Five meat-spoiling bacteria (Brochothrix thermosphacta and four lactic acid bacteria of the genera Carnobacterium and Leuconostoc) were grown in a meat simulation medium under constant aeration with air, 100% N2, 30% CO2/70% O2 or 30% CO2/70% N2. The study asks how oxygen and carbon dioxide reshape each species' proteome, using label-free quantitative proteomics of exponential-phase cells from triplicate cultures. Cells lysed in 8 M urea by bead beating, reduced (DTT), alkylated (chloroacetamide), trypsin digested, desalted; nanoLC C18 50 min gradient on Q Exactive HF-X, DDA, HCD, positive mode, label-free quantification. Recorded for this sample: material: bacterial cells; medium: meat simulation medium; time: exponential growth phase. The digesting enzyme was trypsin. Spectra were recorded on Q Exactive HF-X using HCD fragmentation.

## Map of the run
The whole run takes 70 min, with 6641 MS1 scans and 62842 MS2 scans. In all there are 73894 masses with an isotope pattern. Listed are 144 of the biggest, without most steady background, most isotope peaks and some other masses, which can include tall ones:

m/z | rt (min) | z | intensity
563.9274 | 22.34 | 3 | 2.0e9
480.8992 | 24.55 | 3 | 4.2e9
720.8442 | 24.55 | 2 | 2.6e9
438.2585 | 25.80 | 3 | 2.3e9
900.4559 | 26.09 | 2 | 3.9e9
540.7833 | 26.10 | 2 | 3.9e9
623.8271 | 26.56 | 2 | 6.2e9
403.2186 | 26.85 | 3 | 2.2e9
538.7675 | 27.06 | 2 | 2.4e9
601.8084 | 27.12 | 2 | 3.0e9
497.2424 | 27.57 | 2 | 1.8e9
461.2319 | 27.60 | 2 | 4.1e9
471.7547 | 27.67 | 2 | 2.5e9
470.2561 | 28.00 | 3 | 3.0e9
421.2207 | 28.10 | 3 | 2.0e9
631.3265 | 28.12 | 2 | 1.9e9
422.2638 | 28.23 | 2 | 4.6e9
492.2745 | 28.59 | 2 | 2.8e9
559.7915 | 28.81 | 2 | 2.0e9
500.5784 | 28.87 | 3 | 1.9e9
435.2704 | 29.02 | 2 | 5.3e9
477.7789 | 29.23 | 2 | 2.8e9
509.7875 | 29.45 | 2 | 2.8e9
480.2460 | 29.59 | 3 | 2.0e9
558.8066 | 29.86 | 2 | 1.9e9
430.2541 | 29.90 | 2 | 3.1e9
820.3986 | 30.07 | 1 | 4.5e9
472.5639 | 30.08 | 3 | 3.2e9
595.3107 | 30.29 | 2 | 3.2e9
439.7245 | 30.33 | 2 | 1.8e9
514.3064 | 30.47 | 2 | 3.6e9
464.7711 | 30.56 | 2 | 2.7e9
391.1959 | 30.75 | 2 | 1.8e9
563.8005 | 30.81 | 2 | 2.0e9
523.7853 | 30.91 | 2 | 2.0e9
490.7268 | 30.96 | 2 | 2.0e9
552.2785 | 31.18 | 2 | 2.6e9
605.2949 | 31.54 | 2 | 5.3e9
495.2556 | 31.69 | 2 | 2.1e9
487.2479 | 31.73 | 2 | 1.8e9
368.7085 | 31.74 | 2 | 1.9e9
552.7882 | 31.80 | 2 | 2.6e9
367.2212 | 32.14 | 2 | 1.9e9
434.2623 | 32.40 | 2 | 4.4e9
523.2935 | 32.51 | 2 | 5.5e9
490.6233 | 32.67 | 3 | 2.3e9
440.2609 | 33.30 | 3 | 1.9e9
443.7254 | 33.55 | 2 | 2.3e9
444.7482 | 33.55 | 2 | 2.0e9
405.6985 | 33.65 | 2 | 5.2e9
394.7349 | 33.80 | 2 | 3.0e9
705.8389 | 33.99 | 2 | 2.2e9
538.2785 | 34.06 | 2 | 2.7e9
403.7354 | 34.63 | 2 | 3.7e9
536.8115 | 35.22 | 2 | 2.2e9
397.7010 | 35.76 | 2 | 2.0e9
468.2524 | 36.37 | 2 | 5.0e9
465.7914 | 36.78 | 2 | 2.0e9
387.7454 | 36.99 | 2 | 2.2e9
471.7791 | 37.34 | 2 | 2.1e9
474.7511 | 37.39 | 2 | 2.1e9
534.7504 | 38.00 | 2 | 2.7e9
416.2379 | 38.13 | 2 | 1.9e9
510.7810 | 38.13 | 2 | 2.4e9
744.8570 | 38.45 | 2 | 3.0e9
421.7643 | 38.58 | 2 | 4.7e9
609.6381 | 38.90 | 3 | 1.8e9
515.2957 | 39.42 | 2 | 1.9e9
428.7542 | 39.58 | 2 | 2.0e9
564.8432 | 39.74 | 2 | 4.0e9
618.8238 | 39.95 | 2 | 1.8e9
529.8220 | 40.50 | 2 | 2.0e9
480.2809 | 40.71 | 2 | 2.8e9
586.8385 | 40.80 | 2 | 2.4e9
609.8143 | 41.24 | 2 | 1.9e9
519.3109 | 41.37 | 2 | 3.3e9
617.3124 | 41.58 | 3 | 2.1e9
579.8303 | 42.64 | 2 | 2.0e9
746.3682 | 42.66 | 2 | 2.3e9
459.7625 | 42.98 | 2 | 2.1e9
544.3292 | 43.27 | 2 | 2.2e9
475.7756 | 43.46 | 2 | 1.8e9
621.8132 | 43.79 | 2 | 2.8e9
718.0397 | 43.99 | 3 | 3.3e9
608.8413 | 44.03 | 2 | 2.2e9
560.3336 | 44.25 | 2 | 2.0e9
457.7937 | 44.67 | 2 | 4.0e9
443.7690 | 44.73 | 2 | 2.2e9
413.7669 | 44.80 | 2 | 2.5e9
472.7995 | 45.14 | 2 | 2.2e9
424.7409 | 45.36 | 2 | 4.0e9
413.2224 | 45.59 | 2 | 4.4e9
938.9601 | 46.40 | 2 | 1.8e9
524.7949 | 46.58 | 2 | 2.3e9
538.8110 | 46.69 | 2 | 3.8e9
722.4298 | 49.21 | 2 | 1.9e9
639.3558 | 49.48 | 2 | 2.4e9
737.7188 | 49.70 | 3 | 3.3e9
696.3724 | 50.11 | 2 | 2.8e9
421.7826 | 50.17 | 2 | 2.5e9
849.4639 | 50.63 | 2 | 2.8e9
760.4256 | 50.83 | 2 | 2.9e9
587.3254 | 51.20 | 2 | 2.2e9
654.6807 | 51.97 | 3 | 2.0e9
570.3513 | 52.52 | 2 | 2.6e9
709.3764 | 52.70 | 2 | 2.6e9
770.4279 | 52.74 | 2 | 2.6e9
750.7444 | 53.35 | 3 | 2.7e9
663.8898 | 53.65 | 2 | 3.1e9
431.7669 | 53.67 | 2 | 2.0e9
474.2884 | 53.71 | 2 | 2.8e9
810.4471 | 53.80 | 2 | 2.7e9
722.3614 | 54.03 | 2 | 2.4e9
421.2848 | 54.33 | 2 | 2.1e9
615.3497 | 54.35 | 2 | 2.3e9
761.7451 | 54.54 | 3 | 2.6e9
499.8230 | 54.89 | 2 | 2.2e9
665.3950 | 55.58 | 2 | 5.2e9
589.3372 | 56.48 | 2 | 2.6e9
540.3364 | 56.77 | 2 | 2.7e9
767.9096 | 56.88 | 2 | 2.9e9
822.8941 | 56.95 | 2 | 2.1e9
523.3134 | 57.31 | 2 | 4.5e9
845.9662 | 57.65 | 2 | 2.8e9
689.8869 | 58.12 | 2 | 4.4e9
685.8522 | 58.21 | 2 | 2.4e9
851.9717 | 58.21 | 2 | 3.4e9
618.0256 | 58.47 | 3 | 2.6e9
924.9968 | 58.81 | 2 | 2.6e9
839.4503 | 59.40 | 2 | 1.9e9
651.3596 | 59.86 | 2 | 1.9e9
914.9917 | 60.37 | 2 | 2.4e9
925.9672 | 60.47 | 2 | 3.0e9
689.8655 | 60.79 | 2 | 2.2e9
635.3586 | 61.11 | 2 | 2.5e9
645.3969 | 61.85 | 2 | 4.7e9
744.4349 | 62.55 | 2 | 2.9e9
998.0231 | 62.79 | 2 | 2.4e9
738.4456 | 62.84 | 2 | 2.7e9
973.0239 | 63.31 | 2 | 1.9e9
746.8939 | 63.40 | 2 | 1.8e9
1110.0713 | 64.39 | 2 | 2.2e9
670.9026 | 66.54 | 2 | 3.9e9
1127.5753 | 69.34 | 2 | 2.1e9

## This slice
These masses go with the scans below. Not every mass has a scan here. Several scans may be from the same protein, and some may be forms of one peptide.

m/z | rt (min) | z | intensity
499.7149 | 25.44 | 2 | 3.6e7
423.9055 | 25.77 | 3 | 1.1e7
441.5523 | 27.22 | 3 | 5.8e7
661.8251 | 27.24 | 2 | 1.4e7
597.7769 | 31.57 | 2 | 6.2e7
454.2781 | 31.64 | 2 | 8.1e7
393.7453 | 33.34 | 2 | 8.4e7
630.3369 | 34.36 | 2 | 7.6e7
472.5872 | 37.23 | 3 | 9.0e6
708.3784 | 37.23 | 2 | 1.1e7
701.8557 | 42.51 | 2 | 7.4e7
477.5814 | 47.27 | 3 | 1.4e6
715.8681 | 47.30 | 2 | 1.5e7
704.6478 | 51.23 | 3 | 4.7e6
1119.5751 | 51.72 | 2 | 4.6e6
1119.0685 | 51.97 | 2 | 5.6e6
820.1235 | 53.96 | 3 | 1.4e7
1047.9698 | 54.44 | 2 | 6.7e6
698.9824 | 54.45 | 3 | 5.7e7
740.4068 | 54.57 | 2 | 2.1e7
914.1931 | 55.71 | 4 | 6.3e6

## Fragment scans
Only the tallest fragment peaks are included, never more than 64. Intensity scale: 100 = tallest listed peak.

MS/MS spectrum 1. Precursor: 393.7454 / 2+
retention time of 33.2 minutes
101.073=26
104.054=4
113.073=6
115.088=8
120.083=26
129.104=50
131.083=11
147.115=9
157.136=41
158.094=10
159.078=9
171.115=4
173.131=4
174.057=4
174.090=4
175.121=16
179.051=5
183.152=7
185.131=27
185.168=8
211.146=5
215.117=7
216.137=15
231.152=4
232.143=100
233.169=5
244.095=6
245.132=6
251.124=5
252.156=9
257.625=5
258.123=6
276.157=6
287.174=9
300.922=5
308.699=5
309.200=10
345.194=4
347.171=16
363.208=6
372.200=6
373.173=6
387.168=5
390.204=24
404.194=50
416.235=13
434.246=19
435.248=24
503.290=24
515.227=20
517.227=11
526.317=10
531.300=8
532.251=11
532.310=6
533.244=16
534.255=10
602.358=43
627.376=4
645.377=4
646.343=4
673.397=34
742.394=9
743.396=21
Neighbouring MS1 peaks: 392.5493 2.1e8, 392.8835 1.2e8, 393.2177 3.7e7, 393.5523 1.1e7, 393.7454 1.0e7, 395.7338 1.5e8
Leading candidate: LAVINEK
How sure: very high
Source protein: tRNA uridine(34) hydroxylase (trhO, A0AAW9K540)
Peak labels:
147.115	y1 +K
276.157	y2 +E
390.204	y3 +N
503.290	y4 +I
602.358	y5 +V
673.397	y6 +A
185.131	b2 +LA
129.104	y1-H2O
373.173	y3-NH3
157.136	a2

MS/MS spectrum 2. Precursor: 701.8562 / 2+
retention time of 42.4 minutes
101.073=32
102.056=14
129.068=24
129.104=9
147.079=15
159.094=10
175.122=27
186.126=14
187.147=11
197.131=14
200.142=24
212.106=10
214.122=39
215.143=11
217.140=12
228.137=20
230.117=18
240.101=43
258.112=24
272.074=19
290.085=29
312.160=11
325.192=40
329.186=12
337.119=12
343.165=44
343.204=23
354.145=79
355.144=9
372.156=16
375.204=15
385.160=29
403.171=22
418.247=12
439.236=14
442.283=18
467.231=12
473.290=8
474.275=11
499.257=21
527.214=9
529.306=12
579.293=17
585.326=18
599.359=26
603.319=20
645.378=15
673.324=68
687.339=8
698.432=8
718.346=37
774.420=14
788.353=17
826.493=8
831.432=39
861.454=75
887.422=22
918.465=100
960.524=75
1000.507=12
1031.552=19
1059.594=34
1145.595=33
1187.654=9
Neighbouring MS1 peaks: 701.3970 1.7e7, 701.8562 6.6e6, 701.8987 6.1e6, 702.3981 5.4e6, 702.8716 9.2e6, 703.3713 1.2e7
Leading candidate: EQNLSLDEVAER
How sure: very high
Source protein: tRNA uridine(34) hydroxylase (trhO, A0AAW9K540)
Peak labels:
175.122	y1 +R
375.204	y3 +AE
474.275	y4 +V
603.319	y5 +E
718.346	y6 +D
831.432	y7 +L
918.465	y8 +S
1031.552	y9 +L
1145.595	y10 +N
258.112	b2 +EQ
372.156	b3 +N
240.101	b2-H2O
354.145	b3-H2O
467.231	b4-H2O
102.056	a1
230.117	a2
101.073	Imm-Q
Likely also present: LTQVVSENLSGVR (2+), giving b2 215.143, b3 343.204, y4 418.247, y6 645.378, y7 774.420, y8 861.454, y9 960.524, y10 1059.594, y11 1187.654

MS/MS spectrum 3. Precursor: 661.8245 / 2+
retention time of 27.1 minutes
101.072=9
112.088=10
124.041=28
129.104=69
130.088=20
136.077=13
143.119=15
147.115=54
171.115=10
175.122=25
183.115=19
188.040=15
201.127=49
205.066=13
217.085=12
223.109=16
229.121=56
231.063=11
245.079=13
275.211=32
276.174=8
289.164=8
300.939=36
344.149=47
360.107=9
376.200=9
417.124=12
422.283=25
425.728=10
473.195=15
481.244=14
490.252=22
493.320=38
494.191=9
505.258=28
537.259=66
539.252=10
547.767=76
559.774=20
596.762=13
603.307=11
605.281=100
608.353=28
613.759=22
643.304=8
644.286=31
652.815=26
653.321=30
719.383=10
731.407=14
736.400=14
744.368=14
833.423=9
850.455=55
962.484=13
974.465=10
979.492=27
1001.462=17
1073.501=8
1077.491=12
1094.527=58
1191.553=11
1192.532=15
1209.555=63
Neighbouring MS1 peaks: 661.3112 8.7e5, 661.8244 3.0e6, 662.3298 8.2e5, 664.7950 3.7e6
Leading candidate: IDDENQDAFKK
How sure: very high
Source protein: tRNA uridine(34) hydroxylase (trhO, A0AAW9K540)
Peak labels:
147.115	y1 +K
275.211	y2 +K
422.283	y3 +F
493.320	y4 +A
608.353	y5 +D
850.455	y7 +NQ
425.728	y7 2+
979.492	y8 +E
490.252	y8 2+
1094.527	y9 +D
547.767	y9 2+
1209.555	y10 +D
605.281	y10 2+
229.121	b2 +ID
344.149	b3 +D
473.195	b4 +E
129.104	y1-H2O
130.088	y1-NH3
719.383	y6-NH3
833.423	y7-NH3
481.244	y8-H2O 2+
1077.491	y9-NH3
539.252	y9-NH3 2+
1191.553	y10-H2O
1192.532	y10-NH3
596.762	y10-NH3 2+
201.127	a2
652.815	parent-H2O 2+
217.085	internal DE-CO
231.063	internal DD
245.079	internal DE
276.174	internal FK
360.107	internal DDE
101.072	Imm-Q
653.321	parent-H2O 2+ isotope

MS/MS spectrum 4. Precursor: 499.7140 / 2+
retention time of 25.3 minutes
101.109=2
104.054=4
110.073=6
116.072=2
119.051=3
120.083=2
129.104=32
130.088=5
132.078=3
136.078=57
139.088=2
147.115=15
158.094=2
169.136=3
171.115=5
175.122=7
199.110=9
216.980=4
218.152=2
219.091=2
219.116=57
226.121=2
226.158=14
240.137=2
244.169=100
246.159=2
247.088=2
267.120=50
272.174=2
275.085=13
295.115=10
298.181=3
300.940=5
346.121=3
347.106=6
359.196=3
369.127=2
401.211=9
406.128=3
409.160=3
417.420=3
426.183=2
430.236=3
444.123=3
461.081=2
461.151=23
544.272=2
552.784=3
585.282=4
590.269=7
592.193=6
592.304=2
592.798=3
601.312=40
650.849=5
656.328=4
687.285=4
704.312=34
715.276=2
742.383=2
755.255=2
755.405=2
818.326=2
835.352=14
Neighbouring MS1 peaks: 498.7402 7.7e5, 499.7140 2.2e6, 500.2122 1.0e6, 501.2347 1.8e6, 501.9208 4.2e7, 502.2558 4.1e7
Leading candidate: YMNC(cam)ADPK
How sure: very high
Source protein: tRNA uridine(34) hydroxylase (trhO, A0AAW9K540)
Peak labels:
147.115	y1 +K
244.169	y2 +P
359.196	y3 +D
430.236	y4 +A
590.269	y5 +C(cam)
704.312	y6 +N
835.352	y7 +M
295.115	b2 +YM
409.160	b3 +N
755.255	b6 +C(cam)AD
129.104	y1-H2O
130.088	y1-NH3
226.158	y2-H2O
687.285	y6-NH3
818.326	y7-NH3
267.120	a2
247.088	internal NC(cam)-CO
275.085	internal NC(cam)
346.121	internal NC(cam)A
347.106	internal C(cam)AD
406.128	internal MNC(cam)
461.151	internal NC(cam)AD
101.109	Imm-K
104.054	Imm-M
136.078	Imm-Y

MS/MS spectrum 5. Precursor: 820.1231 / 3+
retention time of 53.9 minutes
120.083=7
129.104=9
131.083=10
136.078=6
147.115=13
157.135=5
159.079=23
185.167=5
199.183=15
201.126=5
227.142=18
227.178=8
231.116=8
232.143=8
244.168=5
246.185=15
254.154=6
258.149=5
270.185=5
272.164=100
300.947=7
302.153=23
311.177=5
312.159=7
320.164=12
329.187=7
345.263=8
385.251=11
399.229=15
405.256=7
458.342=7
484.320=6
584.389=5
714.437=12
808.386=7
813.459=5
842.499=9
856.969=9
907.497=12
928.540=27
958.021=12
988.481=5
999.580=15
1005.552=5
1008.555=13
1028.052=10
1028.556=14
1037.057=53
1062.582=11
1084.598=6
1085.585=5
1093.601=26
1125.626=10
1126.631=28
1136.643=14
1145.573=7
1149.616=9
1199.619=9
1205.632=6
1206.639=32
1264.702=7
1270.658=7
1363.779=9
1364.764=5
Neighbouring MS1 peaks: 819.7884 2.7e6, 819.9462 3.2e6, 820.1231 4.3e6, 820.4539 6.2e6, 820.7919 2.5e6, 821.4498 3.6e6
Leading candidate: no confident match

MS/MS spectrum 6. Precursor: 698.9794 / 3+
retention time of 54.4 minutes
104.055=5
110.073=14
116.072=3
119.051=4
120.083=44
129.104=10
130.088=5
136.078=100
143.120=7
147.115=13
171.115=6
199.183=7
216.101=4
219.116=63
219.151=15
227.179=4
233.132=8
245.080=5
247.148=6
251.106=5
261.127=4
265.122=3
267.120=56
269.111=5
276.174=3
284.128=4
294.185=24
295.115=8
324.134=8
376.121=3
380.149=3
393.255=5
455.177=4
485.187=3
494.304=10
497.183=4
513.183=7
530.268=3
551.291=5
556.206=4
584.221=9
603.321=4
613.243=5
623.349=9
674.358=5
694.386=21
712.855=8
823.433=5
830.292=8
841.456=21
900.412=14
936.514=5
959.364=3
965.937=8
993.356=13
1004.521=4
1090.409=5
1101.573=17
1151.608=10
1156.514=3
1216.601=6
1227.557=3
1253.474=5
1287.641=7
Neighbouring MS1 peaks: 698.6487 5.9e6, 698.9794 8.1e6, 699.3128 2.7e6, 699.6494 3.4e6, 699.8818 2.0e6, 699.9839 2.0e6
Leading candidate: YMDEMHADPYFAETVFK via the M+1 peak
How sure: very high
Source protein: tRNA uridine(34) hydroxylase (trhO, A0AAW9K540)
Peak labels:
147.115	y1 +K
294.185	y2 +F
393.255	y3 +V
494.304	y4 +T
623.349	y5 +E
694.386	y6 +A
841.456	y7 +F
1004.521	y8 +Y
1101.573	y9 +P
551.291	y9 2+
1216.601	y10 +D
1287.641	y11 +A
712.855	y12 2+ +H
900.412	y15 2+ +DEM
965.937	y16 2+ +M
295.115	b2 +YM
993.356	b8
497.183	b8 2+
1090.409	b9 +P
1253.474	b10 +Y
129.104	y1-H2O
130.088	y1-NH3
276.174	y2-H2O
267.120	a2
219.116	internal FA
219.151	internal VF-CO
233.132	internal PY-CO
245.080	internal DE
247.148	internal VF
261.127	internal PY
269.111	internal MH
284.128	internal ADP
324.134	internal HAD
376.121	internal MDE
455.177	internal MHAD
513.183	internal DEMH
104.055	Imm-M
110.073	Imm-H
120.083	Imm-F
136.078	Imm-Y

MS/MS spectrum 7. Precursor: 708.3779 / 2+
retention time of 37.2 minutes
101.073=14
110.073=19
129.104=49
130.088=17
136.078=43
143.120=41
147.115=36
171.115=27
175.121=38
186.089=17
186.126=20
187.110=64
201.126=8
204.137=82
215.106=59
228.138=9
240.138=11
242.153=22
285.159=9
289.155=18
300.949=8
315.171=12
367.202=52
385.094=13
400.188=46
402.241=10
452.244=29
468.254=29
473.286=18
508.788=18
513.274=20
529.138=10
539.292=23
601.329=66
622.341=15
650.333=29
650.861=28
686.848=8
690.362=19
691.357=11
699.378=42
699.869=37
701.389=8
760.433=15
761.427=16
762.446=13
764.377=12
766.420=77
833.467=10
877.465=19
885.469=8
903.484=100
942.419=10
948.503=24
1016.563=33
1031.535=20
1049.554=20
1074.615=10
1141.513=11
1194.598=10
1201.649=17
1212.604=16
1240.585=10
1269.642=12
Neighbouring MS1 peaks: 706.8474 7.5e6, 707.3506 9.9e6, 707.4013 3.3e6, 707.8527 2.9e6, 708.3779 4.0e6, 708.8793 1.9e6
Leading candidate: DVGQLHGGIATYGK
How sure: very high
Source protein: tRNA uridine(34) hydroxylase (trhO, A0AAW9K540)
Peak labels:
147.115	y1 +K
204.137	y2 +G
367.202	y3 +Y
468.254	y4 +T
539.292	y5 +A
766.420	y8 +GGI
903.484	y9 +H
452.244	y9 2+
1016.563	y10 +L
508.788	y10 2+
1201.649	y12 +GQ
601.329	y12 2+
650.861	y13 2+ +V
215.106	b2 +DV
400.188	b4 +GQ
513.274	b5 +L
650.333	b6 +H
764.377	b8 +GG
877.465	b9 +I
948.503	b10 +A
1049.554	b11 +T
1269.642	b13 +YG
129.104	y1-H2O
130.088	y1-NH3
186.126	y2-H2O
885.469	y9-H2O
1031.535	b11-H2O
1194.598	b12-H2O
187.110	a2
622.341	a6
699.378	parent-H2O 2+
699.869	parent-NH3 2+
143.120	internal GI-CO
171.115	internal GI
186.089	internal GQ
228.138	internal GGI
242.153	internal QL
285.159	internal VGQ
101.073	Imm-Q
110.073	Imm-H
136.078	Imm-Y

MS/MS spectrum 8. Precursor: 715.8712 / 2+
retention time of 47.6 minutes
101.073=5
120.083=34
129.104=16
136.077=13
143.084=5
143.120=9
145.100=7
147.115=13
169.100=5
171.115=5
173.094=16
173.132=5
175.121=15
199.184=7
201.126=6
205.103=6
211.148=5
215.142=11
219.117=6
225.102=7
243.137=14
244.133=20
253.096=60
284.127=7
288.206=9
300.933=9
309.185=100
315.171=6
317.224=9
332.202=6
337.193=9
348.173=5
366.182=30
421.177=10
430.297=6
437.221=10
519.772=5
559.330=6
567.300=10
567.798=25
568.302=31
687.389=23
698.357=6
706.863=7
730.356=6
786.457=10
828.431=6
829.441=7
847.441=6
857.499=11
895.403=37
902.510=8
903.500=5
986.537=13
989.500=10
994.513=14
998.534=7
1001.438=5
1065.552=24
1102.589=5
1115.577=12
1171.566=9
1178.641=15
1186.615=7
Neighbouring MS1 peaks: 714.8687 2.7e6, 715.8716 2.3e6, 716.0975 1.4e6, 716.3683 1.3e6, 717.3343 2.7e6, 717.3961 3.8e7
Leading candidate: DHLAFC(cam)QEIGLK
How sure: very high
Source protein: tRNA uridine(34) hydroxylase (trhO, A0AAW9K540)
Peak labels:
147.115	y1 +K
317.224	y3 +GL
847.441	y7
994.513	y8 +F
1065.552	y9 +A
1178.641	y10 +L
253.096	b2 +DH
366.182	b3 +L
437.221	b4 +A
1001.438	b8
129.104	y1-H2O
829.441	y7-H2O
348.173	b3-H2O
225.102	a2
706.863	parent-H2O 2+
332.202	internal LAF
101.073	Imm-Q
120.083	Imm-F

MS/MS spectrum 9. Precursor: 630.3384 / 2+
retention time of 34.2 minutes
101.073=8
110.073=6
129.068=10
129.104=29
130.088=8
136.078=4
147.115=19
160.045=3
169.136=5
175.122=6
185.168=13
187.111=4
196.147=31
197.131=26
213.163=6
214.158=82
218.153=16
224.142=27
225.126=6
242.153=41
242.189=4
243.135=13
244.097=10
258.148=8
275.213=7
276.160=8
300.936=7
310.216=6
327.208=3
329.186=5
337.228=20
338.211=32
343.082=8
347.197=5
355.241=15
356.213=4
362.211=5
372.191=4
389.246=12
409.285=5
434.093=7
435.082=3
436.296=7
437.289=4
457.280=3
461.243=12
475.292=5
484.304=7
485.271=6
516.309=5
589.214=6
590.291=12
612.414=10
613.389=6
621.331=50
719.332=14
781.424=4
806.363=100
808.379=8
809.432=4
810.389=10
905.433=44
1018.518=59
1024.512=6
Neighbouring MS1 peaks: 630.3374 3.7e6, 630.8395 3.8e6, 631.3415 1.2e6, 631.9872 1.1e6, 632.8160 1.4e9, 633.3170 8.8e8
Leading candidate: QILVSEENEAK
How sure: very high
Source protein: tRNA uridine(34) hydroxylase (trhO, A0AAW9K540)
Peak labels:
147.115	y1 +K
218.153	y2 +A
347.197	y3 +E
461.243	y4 +N
590.291	y5 +E
719.332	y6 +E
806.363	y7 +S
905.433	y8 +V
1018.518	y9 +L
242.153	b2 +QI
355.241	b3 +L
129.104	y1-H2O
130.088	y1-NH3
329.186	y3-H2O
224.142	b2-H2O
225.126	b2-NH3
337.228	b3-H2O
338.211	b3-NH3
436.296	b4-H2O
781.424	b7-H2O
1024.512	b9-H2O
101.073	a1
214.158	a2
621.331	parent-H2O 2+
185.168	internal LV-CO
187.111	internal VS
213.163	internal LV
244.097	internal EN

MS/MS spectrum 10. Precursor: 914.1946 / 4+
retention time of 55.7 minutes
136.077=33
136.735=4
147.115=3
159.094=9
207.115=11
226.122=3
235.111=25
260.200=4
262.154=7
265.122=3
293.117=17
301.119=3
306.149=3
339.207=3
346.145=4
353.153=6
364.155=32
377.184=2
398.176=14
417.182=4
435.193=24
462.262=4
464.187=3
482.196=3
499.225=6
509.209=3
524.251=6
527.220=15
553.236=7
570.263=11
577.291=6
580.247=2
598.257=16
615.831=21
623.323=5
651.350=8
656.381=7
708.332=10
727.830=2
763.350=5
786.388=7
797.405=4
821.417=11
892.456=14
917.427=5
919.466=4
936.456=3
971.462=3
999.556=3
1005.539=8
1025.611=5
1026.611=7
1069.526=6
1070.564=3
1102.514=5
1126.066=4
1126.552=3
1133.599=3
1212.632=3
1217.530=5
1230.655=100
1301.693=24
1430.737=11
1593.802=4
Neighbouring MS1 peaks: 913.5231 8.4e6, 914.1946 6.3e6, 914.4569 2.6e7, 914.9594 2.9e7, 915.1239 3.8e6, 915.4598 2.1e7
Leading candidate: DVGQLHGGIATYGKDPEVQGDLWDGQMYVFDSR
How sure: high
Source protein: tRNA uridine(34) hydroxylase (trhO, A0AAW9K540)
Peak labels:
262.154	y2 +SR
377.184	y3 +D
524.251	y4 +F
623.323	y5 +V
786.388	y6 +Y
917.427	y7 +M
1102.514	y9 +GQ
1217.530	y10 +D
1212.632	b12
919.466	b18 2+
1069.526	b21 2+ +QGD
1126.066	b22 2+ +L
136.077	Imm-Y
159.094	Imm-W
Likely also present: YAYEAPQLALMDSDLK (2+), giving y1 147.115, b2 235.111, y2 260.200, b3 398.176, y4 462.262, b4 527.220, y5 577.291, b5 598.257, y6 708.332, y7 821.417, y8 892.456, b8 936.456, y9 1005.539, y10 1133.599, y11 1230.655, y12 1301.693, y13 1430.737, y14 1593.802

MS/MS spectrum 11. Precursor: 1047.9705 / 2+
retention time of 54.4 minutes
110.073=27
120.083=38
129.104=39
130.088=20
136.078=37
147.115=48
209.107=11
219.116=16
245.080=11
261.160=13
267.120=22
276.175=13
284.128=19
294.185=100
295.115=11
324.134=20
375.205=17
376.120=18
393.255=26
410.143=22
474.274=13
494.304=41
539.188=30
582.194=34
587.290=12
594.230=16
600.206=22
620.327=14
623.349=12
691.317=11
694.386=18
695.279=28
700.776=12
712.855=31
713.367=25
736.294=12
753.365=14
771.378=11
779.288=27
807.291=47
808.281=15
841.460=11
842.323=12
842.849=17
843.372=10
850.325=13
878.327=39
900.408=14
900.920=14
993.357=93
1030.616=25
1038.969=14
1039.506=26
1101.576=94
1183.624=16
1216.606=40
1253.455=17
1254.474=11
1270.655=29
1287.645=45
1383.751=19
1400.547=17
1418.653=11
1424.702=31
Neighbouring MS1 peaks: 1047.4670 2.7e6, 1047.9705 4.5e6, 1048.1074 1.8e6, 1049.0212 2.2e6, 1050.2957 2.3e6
Leading candidate: YMDEMHADPYFAETVFK via the M+1 peak
How sure: very high
Source protein: tRNA uridine(34) hydroxylase (trhO, A0AAW9K540)
Peak labels:
147.115	y1 +K
294.185	y2 +F
393.255	y3 +V
494.304	y4 +T
623.349	y5 +E
694.386	y6 +A
841.460	y7 +F
1101.576	y9 +PY
1216.606	y10 +D
1287.645	y11 +A
1424.702	y12 +H
712.855	y12 2+
900.408	y15 2+ +DEM
295.115	b2 +YM
410.143	b3 +D
539.188	b4 +E
807.291	b6 +MH
878.327	b7 +A
993.357	b8 +D
1400.547	b11 +PYF
700.776	b11 2+
736.294	b12 2+ +A
129.104	y1-H2O
130.088	y1-NH3
276.175	y2-H2O
267.120	a2
209.107	internal HA
219.116	internal FA
245.080	internal DE
284.128	internal ADP
324.134	internal HAD
376.120	internal MDE
110.073	Imm-H
120.083	Imm-F
136.078	Imm-Y

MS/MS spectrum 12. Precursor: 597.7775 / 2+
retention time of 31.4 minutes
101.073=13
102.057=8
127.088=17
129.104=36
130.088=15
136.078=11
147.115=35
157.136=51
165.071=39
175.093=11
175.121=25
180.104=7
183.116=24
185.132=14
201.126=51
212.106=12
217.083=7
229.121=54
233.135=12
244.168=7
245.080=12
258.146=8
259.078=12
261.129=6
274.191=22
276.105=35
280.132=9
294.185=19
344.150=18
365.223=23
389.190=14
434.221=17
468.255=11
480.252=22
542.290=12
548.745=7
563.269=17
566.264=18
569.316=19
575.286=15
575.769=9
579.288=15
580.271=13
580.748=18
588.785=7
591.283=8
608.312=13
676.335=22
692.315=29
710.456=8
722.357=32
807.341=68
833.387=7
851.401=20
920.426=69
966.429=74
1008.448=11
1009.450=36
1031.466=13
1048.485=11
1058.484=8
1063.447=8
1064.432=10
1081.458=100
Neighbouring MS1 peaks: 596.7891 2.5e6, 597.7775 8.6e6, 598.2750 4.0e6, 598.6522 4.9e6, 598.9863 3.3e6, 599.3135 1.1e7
Compared with scan 3, this peptide measures about 128.09 Da lighter. Recurring here: scan 3's b2, b3 and y1. Shifted by that mass: scan 3's y3 to 294.185 (y2 here), y4 to 365.223 (y3 here), y5 to 480.252 (y4 here), y7 to 722.357 (y6 here), y8 to 851.401 (y7 here).
Leading candidate: IDDENQDAFK
How sure: very high
Source protein: tRNA uridine(34) hydroxylase (trhO, A0AAW9K540)
Peak labels:
147.115	y1 +K
294.185	y2 +F
365.223	y3 +A
480.252	y4 +D
608.312	y5 +Q
722.357	y6 +N
851.401	y7 +E
966.429	y8 +D
1081.458	y9 +D
229.121	b2 +ID
344.150	b3 +D
129.104	y1-H2O
130.088	y1-NH3
591.283	y5-NH3
833.387	y7-H2O
1063.447	y9-H2O
1064.432	y9-NH3
201.126	a2
101.073	Imm-Q
102.057	Imm-E
Likely also present: M(ox)QLDEEMQR (2+), giving y1 175.121, b2 276.105, b3 389.190, y3 434.221, y4 563.269, y5 692.315, y6 807.341, y7 920.426, y8 1048.485

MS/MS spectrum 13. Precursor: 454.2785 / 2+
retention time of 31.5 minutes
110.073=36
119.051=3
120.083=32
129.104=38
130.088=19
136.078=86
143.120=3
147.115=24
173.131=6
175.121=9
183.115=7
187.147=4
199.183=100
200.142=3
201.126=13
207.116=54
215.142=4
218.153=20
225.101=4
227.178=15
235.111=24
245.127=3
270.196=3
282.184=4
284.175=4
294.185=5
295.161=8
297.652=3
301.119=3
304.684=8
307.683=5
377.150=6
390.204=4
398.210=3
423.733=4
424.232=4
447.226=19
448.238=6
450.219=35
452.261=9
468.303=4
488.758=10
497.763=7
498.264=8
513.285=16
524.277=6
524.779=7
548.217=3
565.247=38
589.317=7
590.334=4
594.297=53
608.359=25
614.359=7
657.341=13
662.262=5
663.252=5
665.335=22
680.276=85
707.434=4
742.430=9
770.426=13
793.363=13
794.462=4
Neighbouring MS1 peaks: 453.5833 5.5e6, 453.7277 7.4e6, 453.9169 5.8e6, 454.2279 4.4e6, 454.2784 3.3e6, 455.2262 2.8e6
Leading candidate: ISVPINHK
How sure: very high
Source protein: tRNA uridine(34) hydroxylase (trhO, A0AAW9K540)
Peak labels:
147.115	y1 +K
284.175	y2 +H
608.359	y5 +PIN
304.684	y5 2+
707.434	y6 +V
794.462	y7 +S
201.126	b2 +IS
129.104	y1-H2O
130.088	y1-NH3
183.115	b2-H2O
282.184	b3-H2O
173.131	a2
110.073	Imm-H

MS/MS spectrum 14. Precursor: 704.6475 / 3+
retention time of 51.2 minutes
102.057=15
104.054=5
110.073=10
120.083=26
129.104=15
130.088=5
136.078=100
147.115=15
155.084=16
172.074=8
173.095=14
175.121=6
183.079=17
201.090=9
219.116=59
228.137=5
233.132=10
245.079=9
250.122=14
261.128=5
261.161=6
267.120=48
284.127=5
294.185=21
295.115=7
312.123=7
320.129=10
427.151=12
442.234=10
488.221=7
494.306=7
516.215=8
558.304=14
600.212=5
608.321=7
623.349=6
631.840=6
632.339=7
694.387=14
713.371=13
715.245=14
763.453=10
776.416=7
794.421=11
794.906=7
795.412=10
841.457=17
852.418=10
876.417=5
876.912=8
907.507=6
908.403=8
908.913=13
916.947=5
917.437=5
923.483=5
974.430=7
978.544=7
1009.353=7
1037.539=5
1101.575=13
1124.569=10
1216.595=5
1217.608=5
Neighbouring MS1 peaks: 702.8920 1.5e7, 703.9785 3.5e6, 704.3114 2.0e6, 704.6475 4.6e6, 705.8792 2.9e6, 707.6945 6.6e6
Leading candidate: YMDEM(ox)HADPYFAETVFK via the M+2 peak
How sure: high
Source protein: tRNA uridine(34) hydroxylase (trhO, A0AAW9K540)
Peak labels:
147.115	y1 +K
294.185	y2 +F
494.306	y4 +TV
623.349	y5 +E
694.387	y6 +A
841.457	y7 +F
1101.575	y9 +PY
1216.595	y10 +D
908.403	y15 2+
295.115	b2 +YM
1009.353	b8
129.104	y1-H2O
130.088	y1-NH3
876.417	y15-CH4SO 2+
267.120	a2
173.095	internal AE-CO
183.079	internal AE-H2O
201.090	internal AE
219.116	internal FA
233.132	internal PY-CO
245.079	internal DE
261.128	internal PY
284.127	internal ADP
102.057	Imm-E
104.054	Imm-M
110.073	Imm-H
120.083	Imm-F
136.078	Imm-Y
876.912	y15-CH4SO 2+ isotope
908.913	y15 2+ isotope
1217.608	y10 isotope

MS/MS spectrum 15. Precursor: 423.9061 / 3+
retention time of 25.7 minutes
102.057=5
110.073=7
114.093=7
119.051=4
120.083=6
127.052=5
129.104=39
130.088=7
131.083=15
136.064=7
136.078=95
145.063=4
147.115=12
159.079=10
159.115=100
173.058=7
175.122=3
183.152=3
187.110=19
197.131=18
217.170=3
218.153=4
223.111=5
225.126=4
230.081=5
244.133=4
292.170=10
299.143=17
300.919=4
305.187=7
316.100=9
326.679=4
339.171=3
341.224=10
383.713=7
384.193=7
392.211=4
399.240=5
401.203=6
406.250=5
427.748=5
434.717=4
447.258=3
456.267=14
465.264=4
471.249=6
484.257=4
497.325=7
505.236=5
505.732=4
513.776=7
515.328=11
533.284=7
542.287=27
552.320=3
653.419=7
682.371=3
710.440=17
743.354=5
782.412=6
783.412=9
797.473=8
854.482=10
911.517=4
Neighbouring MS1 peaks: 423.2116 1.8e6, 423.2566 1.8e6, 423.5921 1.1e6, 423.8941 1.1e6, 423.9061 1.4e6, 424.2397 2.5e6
Leading candidate: no reliable match

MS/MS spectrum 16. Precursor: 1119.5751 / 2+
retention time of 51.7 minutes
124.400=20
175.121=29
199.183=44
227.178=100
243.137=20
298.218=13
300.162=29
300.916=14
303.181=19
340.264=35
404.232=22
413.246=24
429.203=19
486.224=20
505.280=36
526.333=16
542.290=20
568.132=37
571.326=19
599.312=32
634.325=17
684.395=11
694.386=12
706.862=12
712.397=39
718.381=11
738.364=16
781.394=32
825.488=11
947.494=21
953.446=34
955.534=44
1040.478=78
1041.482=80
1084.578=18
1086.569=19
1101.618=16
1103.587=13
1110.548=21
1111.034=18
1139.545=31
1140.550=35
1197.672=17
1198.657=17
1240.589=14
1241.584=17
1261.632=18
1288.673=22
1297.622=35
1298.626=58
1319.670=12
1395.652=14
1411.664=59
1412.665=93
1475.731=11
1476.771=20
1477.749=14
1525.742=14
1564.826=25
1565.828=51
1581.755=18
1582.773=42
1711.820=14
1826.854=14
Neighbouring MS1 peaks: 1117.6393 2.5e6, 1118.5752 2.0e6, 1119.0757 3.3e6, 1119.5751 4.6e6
Leading candidate: ILIADEGIN(deam)GTVSGDFETTQR via the M+1 peak
How sure: moderate
Lower-ranked matches: ILIADEGINGTVSGDFETTQR via the M+2 peak [very low]
The 1 Da shift has two readings: isotope or deamidation.
Source protein: tRNA uridine(34) hydroxylase (trhO, A0AAW9K540)
Peak labels (top candidate):
175.121	y1 +R
303.181	y2 +Q
404.232	y3 +T
505.280	y4 +T
634.325	y5 +E
781.394	y6 +F
953.446	y8 +GD
1040.478	y9 +S
1139.545	y10 +V
1240.589	y11 +T
1297.622	y12 +G
1525.742	y14 +IN(deam)
227.178	b2 +IL
340.264	b3 +I
526.333	b5 +AD
712.397	b7 +EG
825.488	b8 +I
694.386	b7-H2O
199.183	a2
1110.548	parent-NH3 2+
298.218	internal LIA
300.162	internal IAD
413.246	internal LIAD
429.203	internal IADE
1041.482	y9 isotope
1140.550	y10 isotope
1241.584	y11 isotope
1298.626	y12 isotope

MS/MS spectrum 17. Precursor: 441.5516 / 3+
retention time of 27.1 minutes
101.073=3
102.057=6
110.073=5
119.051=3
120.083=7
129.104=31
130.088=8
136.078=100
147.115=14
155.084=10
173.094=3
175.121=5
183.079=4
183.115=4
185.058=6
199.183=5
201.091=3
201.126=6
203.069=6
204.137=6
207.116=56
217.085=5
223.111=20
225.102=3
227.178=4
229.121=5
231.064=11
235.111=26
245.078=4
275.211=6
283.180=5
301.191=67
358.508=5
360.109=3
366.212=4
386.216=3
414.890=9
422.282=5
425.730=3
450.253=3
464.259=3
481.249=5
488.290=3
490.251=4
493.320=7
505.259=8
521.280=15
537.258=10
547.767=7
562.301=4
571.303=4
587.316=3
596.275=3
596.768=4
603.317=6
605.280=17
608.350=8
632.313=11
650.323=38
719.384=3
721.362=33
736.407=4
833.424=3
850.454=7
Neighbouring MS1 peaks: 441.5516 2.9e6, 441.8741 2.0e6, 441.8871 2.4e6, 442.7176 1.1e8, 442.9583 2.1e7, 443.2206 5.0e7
Same neutral mass as scan 3, in a different charge state and at about the same time. Shared peaks include that scan's y3, y4, y5, y7, y7 2+, y8 2+, y9 2+ and y10 2+.
Leading candidate: IDDENQDAFKK
How sure: very high
Source protein: tRNA uridine(34) hydroxylase (trhO, A0AAW9K540)
Peak labels:
147.115	y1 +K
275.211	y2 +K
422.282	y3 +F
493.320	y4 +A
608.350	y5 +D
736.407	y6 +Q
850.454	y7 +N
425.730	y7 2+
490.251	y8 2+ +E
547.767	y9 2+ +D
605.280	y10 2+ +D
229.121	b2 +ID
129.104	y1-H2O
130.088	y1-NH3
719.384	y6-NH3
833.424	y7-NH3
481.249	y8-H2O 2+
596.275	y10-H2O 2+
596.768	y10-NH3 2+
201.126	a2
101.073	Imm-Q
102.057	Imm-E
120.083	Imm-F

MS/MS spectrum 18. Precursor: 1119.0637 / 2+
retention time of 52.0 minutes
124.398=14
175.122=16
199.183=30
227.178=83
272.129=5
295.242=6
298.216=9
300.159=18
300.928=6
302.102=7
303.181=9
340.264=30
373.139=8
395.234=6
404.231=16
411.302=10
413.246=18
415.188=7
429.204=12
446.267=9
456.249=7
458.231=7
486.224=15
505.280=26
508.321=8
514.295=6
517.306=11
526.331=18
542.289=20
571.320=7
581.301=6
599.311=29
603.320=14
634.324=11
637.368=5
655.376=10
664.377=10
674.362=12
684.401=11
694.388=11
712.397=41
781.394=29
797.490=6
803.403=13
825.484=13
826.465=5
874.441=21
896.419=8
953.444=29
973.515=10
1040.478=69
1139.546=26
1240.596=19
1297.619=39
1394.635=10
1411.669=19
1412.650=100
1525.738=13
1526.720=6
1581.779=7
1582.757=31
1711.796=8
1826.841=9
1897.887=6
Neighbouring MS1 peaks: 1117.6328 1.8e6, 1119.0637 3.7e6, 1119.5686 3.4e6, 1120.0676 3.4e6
Leading candidate: ILIADEGIN(deam)GTVSGDFETTQR
How sure: high
Source protein: tRNA uridine(34) hydroxylase (trhO, A0AAW9K540)
Peak labels:
175.122	y1 +R
303.181	y2 +Q
404.231	y3 +T
505.280	y4 +T
634.324	y5 +E
781.394	y6 +F
896.419	y7 +D
953.444	y8 +G
1040.478	y9 +S
1139.546	y10 +V
1240.596	y11 +T
1297.619	y12 +G
1412.650	y13 +N(deam)
1525.738	y14 +I
1582.757	y15 +G
1711.796	y16 +E
1826.841	y17 +D
227.178	b2 +IL
340.264	b3 +I
411.302	b4 +A
526.331	b5 +D
655.376	b6 +E
712.397	b7 +G
825.484	b8 +I
1394.635	y13-H2O
508.321	b5-H2O
637.368	b6-H2O
694.388	b7-H2O
199.183	a2
684.401	a7
797.490	a8
298.216	internal LIA
300.159	internal IAD
302.102	internal DEG
373.139	internal ADEG
413.246	internal LIAD
415.188	internal DEGI
429.204	internal IADE

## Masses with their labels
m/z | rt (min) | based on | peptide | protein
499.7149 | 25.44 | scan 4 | YMNC(cam)ADPK | trhO
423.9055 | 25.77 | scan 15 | not assigned | -
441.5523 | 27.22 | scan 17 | IDDENQDAFKK | trhO
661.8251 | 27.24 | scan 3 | IDDENQDAFKK | trhO
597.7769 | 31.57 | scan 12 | IDDENQDAFK | trhO
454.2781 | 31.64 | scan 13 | ISVPINHK | trhO
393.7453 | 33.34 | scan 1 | LAVINEK | trhO
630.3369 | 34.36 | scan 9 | QILVSEENEAK | trhO
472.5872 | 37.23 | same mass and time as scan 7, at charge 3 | DVGQLHGGIATYGK | trhO
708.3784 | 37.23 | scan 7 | DVGQLHGGIATYGK | trhO
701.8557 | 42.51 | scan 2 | EQNLSLDEVAER | trhO
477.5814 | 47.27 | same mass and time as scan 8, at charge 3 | DHLAFC(cam)QEIGLK | trhO
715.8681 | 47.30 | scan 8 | DHLAFC(cam)QEIGLK | trhO
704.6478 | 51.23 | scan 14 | YMDEM(ox)HADPYFAETVFK via the M+2 peak | trhO
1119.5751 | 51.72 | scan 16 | ILIADEGIN(deam)GTVSGDFETTQR via the M+1 peak (uncertain) | trhO
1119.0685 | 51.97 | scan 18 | ILIADEGIN(deam)GTVSGDFETTQR | trhO
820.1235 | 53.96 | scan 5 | not assigned | -
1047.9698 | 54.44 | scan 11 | YMDEMHADPYFAETVFK via the M+1 peak | trhO
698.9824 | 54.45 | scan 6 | YMDEMHADPYFAETVFK via the M+1 peak | trhO
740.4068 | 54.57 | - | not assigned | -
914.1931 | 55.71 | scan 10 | DVGQLHGGIATYGKDPEVQGDLWDGQMYVFDSR | trhO

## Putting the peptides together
- Scans 1, 2, 3, 4, 6, 7, 8, 9, 10, 11, 12, 13, 14, 16, 17 and 18: 12 peptides of tRNA uridine(34) hydroxylase (trhO, A0AAW9K540). These scans cover residues 25-36, 39-87, 199-239, 257-264, 268-278 and 298-316 of its 321 residues.